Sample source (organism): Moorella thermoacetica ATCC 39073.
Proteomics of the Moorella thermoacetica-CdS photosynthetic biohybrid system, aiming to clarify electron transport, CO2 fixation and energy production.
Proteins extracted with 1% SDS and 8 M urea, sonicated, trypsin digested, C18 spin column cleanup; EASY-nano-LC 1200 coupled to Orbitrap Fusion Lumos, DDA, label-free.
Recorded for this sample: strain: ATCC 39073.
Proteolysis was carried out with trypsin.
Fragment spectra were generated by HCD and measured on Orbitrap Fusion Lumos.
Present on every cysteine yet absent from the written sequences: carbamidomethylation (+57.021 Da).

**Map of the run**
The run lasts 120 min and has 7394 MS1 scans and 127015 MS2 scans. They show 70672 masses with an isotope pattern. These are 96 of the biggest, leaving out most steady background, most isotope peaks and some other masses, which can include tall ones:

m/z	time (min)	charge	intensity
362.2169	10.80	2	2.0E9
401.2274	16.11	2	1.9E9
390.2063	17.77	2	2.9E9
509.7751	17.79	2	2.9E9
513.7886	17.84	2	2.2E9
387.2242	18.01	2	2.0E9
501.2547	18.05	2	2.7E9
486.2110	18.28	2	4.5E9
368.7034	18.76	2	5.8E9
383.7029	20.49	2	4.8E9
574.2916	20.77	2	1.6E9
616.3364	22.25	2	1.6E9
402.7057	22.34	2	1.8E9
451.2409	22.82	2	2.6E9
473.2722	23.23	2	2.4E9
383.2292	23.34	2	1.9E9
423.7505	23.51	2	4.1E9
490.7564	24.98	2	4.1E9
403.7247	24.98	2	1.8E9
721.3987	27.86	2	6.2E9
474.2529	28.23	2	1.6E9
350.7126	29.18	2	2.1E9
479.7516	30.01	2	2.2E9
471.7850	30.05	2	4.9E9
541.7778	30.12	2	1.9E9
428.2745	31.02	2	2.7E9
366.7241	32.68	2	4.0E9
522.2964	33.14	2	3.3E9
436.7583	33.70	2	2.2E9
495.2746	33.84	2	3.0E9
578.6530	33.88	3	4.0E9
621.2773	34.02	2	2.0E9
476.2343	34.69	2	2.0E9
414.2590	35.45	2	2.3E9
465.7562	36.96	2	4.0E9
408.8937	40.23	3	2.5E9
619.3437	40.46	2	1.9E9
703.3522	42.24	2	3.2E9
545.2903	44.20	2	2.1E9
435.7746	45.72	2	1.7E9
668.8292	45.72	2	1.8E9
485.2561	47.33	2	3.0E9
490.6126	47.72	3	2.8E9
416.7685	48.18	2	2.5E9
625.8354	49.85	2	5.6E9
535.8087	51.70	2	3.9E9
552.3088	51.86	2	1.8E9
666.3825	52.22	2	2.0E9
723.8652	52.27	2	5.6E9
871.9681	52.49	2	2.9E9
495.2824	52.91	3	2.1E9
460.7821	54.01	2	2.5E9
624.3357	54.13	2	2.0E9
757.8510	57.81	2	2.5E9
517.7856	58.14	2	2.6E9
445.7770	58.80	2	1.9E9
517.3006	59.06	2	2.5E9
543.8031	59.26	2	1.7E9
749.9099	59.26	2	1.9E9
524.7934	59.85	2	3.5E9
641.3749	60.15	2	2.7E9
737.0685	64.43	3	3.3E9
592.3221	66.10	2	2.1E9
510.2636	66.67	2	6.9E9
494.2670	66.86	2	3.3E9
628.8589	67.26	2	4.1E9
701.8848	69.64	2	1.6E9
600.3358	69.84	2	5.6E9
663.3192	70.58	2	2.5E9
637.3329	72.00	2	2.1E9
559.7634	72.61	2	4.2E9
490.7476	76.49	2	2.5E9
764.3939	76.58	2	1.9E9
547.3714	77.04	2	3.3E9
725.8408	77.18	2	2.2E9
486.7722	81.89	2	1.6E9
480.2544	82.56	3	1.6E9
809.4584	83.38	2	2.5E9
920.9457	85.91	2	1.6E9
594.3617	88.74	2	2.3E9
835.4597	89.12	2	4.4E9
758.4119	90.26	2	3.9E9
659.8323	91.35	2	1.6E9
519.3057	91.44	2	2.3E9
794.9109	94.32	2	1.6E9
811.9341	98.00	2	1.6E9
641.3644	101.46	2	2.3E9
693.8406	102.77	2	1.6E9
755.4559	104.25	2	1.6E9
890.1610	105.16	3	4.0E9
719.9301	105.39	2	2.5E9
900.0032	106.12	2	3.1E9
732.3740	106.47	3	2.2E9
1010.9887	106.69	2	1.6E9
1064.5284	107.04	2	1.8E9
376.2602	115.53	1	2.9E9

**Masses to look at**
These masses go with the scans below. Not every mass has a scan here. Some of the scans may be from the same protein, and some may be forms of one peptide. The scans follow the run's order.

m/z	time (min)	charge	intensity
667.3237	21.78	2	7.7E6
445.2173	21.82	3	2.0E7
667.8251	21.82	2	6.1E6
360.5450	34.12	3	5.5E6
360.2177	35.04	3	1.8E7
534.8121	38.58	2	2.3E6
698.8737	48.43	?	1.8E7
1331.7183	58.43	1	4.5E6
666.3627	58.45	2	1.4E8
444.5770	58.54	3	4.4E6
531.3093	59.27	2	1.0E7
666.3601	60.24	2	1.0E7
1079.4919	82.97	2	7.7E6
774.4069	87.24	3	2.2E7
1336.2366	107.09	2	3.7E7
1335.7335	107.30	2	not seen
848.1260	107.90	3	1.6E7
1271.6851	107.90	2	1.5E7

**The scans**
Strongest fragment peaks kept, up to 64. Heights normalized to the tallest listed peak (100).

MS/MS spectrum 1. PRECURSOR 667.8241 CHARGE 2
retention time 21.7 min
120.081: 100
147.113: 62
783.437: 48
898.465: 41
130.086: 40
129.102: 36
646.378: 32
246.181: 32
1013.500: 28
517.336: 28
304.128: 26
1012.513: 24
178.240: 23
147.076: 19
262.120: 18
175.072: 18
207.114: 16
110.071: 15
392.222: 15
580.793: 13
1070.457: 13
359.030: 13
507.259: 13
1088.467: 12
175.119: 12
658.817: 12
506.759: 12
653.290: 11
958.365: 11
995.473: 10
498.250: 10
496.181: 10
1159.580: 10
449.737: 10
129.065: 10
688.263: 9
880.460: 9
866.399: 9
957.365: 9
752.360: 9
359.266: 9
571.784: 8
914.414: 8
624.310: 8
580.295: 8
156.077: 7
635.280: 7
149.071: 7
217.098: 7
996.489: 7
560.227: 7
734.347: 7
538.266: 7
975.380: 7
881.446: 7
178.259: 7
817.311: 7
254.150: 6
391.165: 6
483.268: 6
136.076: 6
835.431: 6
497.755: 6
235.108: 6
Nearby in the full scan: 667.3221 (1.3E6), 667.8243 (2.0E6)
Peak labels: 147.113: y1, 246.181: y2, 359.266: y3, 517.336: y5, 646.378: y6, 783.437: y7, 392.222: y7 2+, 898.465: y8, 449.737: y8 2+, 1012.513: y9, 506.759: y9 2+, 1159.580: y10, 580.295: y10 2+, 175.072: b2, 688.263: b6, 817.311: b7, 975.380: b9, 1088.467: b10, 129.102: y1-H2O, 130.086: y1-NH3, 880.460: y8-H2O, 881.446: y8-NH3, 995.473: y9-NH3, 497.755: y9-H2O 2+, 498.250: y9-NH3 2+, 571.784: y10-NH3 2+, 304.128: b3-H2O, 957.365: b9-H2O, 958.365: b9-NH3, 1070.457: b10-H2O, 147.076: a2, 658.817: prec-NH3 2+, 207.114: int. SF-CO, 217.098: int. SF-H2O, 235.108: int. SF, 262.120: int. FN, 496.181: int. NDHE, 110.071: immonium H, 120.081: immonium F, 507.259: y9 2+ M+1, 580.793: y10 2+ M+1
Assignment: SSFNDHEGTLVK as its M+1 isotope
How sure: high
Close rivals: nothing close

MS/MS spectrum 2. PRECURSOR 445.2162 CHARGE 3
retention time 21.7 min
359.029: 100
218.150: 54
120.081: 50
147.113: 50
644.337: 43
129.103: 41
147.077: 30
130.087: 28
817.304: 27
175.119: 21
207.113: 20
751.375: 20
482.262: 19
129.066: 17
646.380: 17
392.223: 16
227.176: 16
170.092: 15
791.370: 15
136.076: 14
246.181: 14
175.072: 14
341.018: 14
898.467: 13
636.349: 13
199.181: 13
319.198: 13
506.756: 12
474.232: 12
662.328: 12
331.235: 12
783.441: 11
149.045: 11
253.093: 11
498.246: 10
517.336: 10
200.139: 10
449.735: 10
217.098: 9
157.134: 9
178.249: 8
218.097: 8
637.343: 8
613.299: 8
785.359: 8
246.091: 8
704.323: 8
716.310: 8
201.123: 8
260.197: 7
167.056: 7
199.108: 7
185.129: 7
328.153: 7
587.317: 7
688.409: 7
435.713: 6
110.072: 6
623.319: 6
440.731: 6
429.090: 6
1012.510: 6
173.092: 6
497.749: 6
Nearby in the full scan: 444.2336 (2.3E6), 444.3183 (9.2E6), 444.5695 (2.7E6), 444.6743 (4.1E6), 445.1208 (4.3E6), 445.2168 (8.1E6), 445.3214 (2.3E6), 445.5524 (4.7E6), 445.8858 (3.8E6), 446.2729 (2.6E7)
Peak labels: 147.113: y1, 246.181: y2, 517.336: y5, 646.380: y6, 783.441: y7, 392.223: y7 2+, 898.467: y8, 449.735: y8 2+, 1012.510: y9, 506.756: y9 2+, 175.072: b2, 817.304: b7, 129.103: y1-H2O, 130.087: y1-NH3, 440.731: y8-H2O 2+, 497.749: y9-H2O 2+, 498.246: y9-NH3 2+, 147.077: a2, 110.072: immonium H, 120.081: immonium F
Assignment: SSFNDHEGTLVK
How sure: high
Close rivals: nothing close

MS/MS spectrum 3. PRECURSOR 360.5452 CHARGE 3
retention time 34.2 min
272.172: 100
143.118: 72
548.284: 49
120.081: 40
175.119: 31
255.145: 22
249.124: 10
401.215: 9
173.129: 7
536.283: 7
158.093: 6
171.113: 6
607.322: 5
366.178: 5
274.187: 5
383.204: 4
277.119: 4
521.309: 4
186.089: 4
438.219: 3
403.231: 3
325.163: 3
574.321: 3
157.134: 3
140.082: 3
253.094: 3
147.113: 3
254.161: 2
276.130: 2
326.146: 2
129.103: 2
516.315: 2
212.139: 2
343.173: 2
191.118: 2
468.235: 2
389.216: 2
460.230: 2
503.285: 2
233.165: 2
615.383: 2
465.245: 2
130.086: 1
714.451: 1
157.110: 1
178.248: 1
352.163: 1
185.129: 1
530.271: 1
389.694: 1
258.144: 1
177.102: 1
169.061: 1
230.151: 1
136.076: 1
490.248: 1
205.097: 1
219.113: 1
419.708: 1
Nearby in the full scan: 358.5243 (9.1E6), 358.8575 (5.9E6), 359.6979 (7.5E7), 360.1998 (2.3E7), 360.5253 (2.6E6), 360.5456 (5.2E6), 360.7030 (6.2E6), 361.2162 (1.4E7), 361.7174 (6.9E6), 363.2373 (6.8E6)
Peak labels: 175.119: y1, 274.187: y2, 403.231: y3, 516.315: y4, 615.383: y5, 714.451: y6, 366.178: b3, 465.245: b4, 157.110: y1-H2O, 158.093: y1-NH3
Assignment: LN[+0.9840]HVVLEVR
How sure: fairly high
Close rivals: nothing close

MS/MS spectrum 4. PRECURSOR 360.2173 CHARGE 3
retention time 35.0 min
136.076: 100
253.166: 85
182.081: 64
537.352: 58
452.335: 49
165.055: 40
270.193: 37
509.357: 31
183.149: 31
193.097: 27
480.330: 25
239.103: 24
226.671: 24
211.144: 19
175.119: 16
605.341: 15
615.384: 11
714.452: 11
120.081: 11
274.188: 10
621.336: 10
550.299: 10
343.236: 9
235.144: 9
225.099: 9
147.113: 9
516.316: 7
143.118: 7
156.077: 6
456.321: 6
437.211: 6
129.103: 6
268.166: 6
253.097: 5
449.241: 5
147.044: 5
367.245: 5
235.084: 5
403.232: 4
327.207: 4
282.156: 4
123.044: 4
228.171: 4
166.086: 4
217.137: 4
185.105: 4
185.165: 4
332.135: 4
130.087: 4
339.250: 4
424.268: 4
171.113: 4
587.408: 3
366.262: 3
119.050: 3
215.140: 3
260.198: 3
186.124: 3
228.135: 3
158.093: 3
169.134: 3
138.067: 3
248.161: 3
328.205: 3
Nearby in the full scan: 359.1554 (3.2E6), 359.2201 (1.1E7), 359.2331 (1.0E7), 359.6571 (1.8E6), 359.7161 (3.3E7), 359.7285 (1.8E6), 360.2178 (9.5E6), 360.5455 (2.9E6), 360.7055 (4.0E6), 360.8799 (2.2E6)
Relative to scan 3, the neutral mass is about 0.98 Da lighter. The peaks in common include that scan's y1, y2, y3, y4, y5 and y6.
Peak labels: 175.119: y1, 274.188: y2, 403.232: y3, 516.316: y4, 615.384: y5, 714.452: y6, 228.135: b2, 158.093: y1-NH3
Assignment: LNHVVLEVR
How sure: fairly high
Close rivals: nothing close

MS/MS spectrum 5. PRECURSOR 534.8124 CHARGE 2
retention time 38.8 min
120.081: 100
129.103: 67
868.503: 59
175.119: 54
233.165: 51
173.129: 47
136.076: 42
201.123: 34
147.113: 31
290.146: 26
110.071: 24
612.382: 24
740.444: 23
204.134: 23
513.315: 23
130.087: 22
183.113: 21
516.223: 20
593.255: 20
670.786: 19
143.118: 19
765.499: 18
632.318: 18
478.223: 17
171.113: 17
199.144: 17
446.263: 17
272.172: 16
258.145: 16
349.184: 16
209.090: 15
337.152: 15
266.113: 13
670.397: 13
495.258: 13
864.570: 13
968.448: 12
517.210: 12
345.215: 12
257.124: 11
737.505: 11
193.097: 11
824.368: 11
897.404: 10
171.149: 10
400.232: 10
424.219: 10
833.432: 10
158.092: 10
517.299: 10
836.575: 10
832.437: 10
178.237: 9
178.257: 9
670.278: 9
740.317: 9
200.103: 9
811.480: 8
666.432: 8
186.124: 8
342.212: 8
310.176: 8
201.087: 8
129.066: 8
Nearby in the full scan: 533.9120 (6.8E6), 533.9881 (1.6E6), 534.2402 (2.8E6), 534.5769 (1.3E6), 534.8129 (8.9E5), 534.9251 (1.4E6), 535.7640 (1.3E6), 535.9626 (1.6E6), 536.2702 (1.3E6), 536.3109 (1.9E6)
Peak labels: 175.119: y1, 272.172: y2, 400.232: y3, 513.315: y4, 612.382: y5, 740.444: y6, 811.480: y7, 868.503: y8, 201.123: b2, 258.145: b3, 158.092: y1-NH3, 183.113: b2-H2O, 173.129: a2, 257.124: int. GAQ
Assignment: SLGAQVLQPR
How sure: high
Close rivals: nothing close

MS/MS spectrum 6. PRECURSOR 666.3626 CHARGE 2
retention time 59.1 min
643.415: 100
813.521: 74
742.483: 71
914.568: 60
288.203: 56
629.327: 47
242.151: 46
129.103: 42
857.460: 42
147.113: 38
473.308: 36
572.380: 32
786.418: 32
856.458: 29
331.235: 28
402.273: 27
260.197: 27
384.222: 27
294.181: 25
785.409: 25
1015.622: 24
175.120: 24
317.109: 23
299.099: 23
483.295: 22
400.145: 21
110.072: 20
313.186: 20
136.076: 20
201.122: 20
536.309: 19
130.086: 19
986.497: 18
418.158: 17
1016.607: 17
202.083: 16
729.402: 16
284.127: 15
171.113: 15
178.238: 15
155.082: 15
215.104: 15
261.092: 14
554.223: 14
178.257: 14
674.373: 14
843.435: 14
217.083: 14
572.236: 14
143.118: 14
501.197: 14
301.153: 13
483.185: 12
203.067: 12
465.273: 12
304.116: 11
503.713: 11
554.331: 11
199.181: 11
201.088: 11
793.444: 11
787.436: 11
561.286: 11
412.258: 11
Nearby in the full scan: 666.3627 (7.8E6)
Peak labels: 147.113: y1, 260.197: y2, 331.235: y3, 402.273: y4, 473.308: y5, 572.380: y6, 643.415: y7, 742.483: y8, 813.521: y9, 914.568: y10, 1015.622: y11, 202.083: b3, 317.109: b4, 418.158: b5, 129.103: y1-H2O, 130.086: y1-NH3, 299.099: b4-H2O, 400.145: b5-H2O, 501.197: b6-H2O, 572.236: b7-H2O, 143.118: int. AV-CO, 171.113: int. AV, 203.067: int. SD, 217.083: int. DT, 242.151: int. AVA, 304.116: int. SDT, 313.186: int. AVAA
Assignment: GGSDTTAVAVAAALK
How sure: high
Close rivals: nothing close

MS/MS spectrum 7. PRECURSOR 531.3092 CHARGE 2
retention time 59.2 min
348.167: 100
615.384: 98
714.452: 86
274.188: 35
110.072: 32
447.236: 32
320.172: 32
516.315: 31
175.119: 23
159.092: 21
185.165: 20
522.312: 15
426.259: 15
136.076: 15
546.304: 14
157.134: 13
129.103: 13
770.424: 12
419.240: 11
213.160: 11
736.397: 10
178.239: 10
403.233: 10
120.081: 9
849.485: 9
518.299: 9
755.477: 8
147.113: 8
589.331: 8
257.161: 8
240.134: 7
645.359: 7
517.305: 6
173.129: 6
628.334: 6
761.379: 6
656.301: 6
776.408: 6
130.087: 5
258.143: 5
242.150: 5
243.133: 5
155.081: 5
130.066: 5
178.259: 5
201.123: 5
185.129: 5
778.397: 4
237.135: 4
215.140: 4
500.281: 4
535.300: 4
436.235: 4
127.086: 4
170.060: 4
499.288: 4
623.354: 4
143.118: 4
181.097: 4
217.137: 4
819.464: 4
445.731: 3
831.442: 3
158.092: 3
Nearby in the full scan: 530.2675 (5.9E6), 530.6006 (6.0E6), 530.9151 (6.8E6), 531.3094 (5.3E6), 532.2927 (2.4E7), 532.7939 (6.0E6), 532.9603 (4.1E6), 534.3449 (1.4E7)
Relative to scan 4, this peptide measures about 17.03 Da lighter. Recurring here: scan 4's y1, y2, y3, y4, y5 and y6.
Peak labels: 175.119: y1, 274.188: y2, 403.233: y3, 516.315: y4, 615.384: y5, 714.452: y6, 426.259: y7 2+, 348.167: b3, 447.236: b4, 546.304: b5, 158.092: y1-NH3, 257.161: y2-NH3, 499.288: y4-NH3, 770.424: b7-H2O, 320.172: a3, 419.240: a4, 185.165: int. VL-CO, 213.160: int. VL, 215.140: int. LE-CO, 237.135: int. HV, 243.133: int. LE, 110.072: immonium H
Assignment: LN[-17.0265]HVVLEVR
How sure: medium
Close rivals: nothing close

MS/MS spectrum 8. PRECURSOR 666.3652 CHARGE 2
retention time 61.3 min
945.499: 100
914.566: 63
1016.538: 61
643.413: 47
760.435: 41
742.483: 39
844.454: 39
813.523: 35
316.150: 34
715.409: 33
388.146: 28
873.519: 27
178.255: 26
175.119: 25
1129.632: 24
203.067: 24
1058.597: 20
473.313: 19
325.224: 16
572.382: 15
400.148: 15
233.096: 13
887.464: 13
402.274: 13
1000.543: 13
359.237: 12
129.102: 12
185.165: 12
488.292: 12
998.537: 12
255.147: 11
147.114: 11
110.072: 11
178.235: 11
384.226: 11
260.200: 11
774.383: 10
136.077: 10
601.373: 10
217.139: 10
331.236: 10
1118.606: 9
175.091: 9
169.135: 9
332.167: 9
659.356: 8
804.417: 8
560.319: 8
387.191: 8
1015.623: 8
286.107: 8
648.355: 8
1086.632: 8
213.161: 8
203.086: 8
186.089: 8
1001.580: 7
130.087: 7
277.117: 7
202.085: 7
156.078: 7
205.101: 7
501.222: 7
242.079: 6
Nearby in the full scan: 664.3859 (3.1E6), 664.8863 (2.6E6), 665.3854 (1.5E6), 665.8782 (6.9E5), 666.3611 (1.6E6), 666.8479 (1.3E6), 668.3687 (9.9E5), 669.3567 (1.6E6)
The same precursor as scan 6, but 2 min later. Recurring here: that scan's y4, y5, y6, y7, y8, y9, y10 and y11.
Peak labels: 147.114: y1, 260.200: y2, 331.236: y3, 402.274: y4, 473.313: y5, 572.382: y6, 643.413: y7, 742.483: y8, 813.523: y9, 914.566: y10, 1015.623: y11, 202.085: b3, 129.102: y1-H2O, 130.087: y1-NH3, 400.148: b5-H2O
Assignment: GGSDTTAVAVAAALK
How sure: high
Close rivals: nothing close
Probable second peptide in the scan: SDLATENLEALR (2+), giving 175.119: y1, 203.067: b2, 316.150: b3, 387.191: b4, 601.373: y5, 715.409: y6, 844.454: y7, 1016.538: y9, 1129.632: y10

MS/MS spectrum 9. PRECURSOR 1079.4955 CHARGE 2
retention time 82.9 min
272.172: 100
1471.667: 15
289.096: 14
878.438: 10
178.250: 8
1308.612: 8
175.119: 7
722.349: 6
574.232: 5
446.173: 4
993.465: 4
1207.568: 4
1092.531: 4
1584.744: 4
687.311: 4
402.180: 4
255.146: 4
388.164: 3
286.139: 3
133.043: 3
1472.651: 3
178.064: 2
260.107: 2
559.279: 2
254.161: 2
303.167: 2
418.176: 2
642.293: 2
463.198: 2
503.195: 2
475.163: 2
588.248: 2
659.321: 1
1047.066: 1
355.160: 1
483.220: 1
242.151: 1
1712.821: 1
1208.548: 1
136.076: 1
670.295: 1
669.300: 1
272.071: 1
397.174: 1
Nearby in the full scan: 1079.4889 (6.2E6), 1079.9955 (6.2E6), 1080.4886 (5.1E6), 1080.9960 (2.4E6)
Peak labels: 175.119: y1, 272.172: y2, 559.279: y5, 722.349: y6, 878.438: y8, 993.465: y9, 1092.531: y10, 1207.568: y11, 1308.612: y12, 1471.667: y13, 1584.744: y14, 1712.821: y15, 286.139: b3, 446.173: b4, 574.232: b5, 687.311: b6, 254.161: y2-H2O, 255.146: y2-NH3, 669.300: b6-H2O, 670.295: b6-NH3, 418.176: a4, 659.321: a6, 242.151: int. QI, 260.107: int. VC, 289.096: int. CQ, 388.164: int. VCQ, 402.180: int. CQI, 503.195: int. DVCQ, 133.043: immonium C(cam), 136.076: immonium Y
Assignment: ADVCQIYTDVDGVYTADPR
How sure: high
Close rivals: nothing close

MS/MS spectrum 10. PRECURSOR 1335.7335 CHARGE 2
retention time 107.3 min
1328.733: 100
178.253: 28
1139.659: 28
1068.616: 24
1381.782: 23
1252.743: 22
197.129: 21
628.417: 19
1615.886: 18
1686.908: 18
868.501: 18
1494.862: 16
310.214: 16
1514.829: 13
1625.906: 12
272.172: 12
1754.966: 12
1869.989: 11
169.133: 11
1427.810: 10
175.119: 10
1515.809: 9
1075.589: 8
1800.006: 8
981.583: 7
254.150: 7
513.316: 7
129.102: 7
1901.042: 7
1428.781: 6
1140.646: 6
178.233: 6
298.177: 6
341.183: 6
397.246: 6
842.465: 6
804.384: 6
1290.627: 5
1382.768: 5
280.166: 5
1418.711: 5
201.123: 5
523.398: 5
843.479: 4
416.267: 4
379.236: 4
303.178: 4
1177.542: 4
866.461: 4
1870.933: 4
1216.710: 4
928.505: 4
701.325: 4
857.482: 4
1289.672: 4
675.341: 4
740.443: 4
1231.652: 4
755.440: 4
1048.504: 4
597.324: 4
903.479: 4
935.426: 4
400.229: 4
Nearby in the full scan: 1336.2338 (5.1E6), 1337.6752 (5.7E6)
Relative to scan 5, the neutral mass is about 1601.84 Da heavier. Recurring here: that scan's y1, y2, y3, y4, y6 and y8.
Peak labels: 175.119: y1, 272.172: y2, 400.229: y3, 513.316: y4, 740.443: y6, 868.501: y8, 981.583: y9, 1068.616: y10, 1139.659: y11, 1252.743: y12, 1381.782: y13, 1494.862: y14, 1625.906: y15, 1754.966: y16, 1869.989: y17, 1289.672: b11, 1418.711: b12, 310.214: int. LPV, 397.246: int. PVIS
Assignment: KLPVISYDEMLELASLGAQVLQPR
How sure: high
Close rivals: nothing close

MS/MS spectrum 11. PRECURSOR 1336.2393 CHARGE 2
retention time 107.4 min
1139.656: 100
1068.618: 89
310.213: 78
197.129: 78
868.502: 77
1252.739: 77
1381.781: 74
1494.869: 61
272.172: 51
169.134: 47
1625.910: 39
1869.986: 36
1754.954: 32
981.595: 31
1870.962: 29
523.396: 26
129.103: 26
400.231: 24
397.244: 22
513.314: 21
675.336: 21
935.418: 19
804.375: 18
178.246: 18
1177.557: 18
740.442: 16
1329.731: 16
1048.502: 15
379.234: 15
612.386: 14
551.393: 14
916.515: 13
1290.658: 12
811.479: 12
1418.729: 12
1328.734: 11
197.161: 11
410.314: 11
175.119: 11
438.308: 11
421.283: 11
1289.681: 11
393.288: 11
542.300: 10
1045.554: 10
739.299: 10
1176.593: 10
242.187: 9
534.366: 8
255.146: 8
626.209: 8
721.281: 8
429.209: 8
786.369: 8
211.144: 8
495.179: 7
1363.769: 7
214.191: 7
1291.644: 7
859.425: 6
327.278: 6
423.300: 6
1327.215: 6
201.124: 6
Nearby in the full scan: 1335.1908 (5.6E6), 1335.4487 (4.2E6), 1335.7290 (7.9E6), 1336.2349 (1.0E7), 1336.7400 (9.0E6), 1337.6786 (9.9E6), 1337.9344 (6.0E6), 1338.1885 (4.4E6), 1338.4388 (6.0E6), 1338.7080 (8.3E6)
Peak labels: 175.119: y1, 272.172: y2, 400.231: y3, 513.314: y4, 612.386: y5, 740.442: y6, 811.479: y7, 868.502: y8, 981.595: y9, 1068.618: y10, 1139.656: y11, 1252.739: y12, 1381.781: y13, 1494.869: y14, 1625.910: y15, 1754.954: y16, 1869.986: y17, 242.187: b2, 438.308: b4, 551.393: b5, 916.515: b8, 1045.554: b9, 1176.593: b10, 1289.681: b11, 1418.729: b12, 255.146: y2-NH3, 1363.769: y13-H2O, 421.283: b4-NH3, 534.366: b5-NH3, 214.191: a2, 410.314: a4, 523.396: a5, 1327.215: prec-NH3 2+, 169.134: int. PV-CO, 197.129: int. PV, 201.124: int. IS, 211.144: int. LP, 310.213: int. LPV, 397.244: int. PVIS, 423.300: int. LPVI, 675.336: int. PVISYD
Assignment: KLPVISYDEMLELASLGAQVLQPR as its M+1 isotope
How sure: high
Close rivals: nothing close

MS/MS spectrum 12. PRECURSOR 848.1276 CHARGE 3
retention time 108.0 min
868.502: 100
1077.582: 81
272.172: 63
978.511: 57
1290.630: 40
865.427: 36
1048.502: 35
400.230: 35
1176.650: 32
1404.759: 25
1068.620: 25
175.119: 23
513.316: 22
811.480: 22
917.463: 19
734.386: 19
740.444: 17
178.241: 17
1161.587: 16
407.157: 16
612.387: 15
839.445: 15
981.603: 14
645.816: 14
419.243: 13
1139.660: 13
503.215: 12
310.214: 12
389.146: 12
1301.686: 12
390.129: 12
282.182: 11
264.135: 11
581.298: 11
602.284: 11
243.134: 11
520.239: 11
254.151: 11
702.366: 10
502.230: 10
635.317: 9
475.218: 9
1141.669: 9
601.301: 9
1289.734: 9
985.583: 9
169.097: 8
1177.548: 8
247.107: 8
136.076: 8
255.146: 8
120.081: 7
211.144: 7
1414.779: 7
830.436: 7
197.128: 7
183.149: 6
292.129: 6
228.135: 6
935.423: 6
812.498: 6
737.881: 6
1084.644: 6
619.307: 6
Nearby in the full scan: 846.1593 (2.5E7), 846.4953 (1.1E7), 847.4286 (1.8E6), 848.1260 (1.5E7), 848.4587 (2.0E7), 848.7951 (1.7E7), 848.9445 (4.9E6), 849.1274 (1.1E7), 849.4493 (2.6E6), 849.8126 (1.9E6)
Relative to scan 10, the neutral mass is about 128.09 Da lighter. Recurring here: that scan's y1, y2, y3, y4, y6, y8, y10 and y11. Moved by the same mass: scan 10's b11 to 1161.587 (b10 here), b12 to 1290.630 (b11 here).
Peak labels: 175.119: y1, 272.172: y2, 400.230: y3, 513.316: y4, 612.387: y5, 740.444: y6, 811.480: y7, 868.502: y8, 1068.620: y10, 1139.660: y11, 211.144: b2, 310.214: b3, 917.463: b8, 1048.502: b9, 1161.587: b10, 1290.630: b11, 255.146: y2-NH3, 183.149: a2, 197.128: int. PV, 228.135: int. QV, 243.134: int. LE, 503.215: int. EMLE, 136.076: immonium Y
Assignment: LPVISYDEMLELASLGAQVLQPR
How sure: high
Close rivals: nothing close

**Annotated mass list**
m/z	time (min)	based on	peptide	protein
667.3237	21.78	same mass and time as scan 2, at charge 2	SSFNDHEGTLVK	Aspartokinase (Q2RIX2)
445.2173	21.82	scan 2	SSFNDHEGTLVK	Aspartokinase (Q2RIX2)
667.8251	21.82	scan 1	SSFNDHEGTLVK as its M+1 isotope	Aspartokinase (Q2RIX2)
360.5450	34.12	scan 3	LN[+0.9840]HVVLEVR	Aspartokinase (Q2RIX2)
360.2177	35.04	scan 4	LNHVVLEVR	Aspartokinase (Q2RIX2)
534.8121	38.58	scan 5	SLGAQVLQPR	Aspartokinase (Q2RIX2)
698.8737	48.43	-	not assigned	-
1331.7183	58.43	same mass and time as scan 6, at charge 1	GGSDTTAVAVAAALK	Aspartokinase (Q2RIX2)
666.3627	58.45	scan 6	GGSDTTAVAVAAALK	Aspartokinase (Q2RIX2)
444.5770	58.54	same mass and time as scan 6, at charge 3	GGSDTTAVAVAAALK	Aspartokinase (Q2RIX2)
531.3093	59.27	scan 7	LN[-17.0265]HVVLEVR (uncertain)	Aspartokinase (Q2RIX2), if the peptide is right
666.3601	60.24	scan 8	GGSDTTAVAVAAALK	Aspartokinase (Q2RIX2)
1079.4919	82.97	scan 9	ADVCQIYTDVDGVYTADPR	Aspartokinase (Q2RIX2)
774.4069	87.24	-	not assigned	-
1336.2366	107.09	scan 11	KLPVISYDEMLELASLGAQVLQPR as its M+1 isotope	Aspartokinase (Q2RIX2)
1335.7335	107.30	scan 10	KLPVISYDEMLELASLGAQVLQPR	Aspartokinase (Q2RIX2)
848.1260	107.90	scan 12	LPVISYDEMLELASLGAQVLQPR	Aspartokinase (Q2RIX2)
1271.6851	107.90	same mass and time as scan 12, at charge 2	LPVISYDEMLELASLGAQVLQPR	Aspartokinase (Q2RIX2)

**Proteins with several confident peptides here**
- Scans 1, 2, 3, 4, 5, 6, 8, 9, 10, 11 and 12: 7 peptides of Aspartokinase (Moth_1304, Q2RIX2). These scans cover residues 151-184, 191-214 and 221-241 of its 405 residues. Scan 7 may belong here too.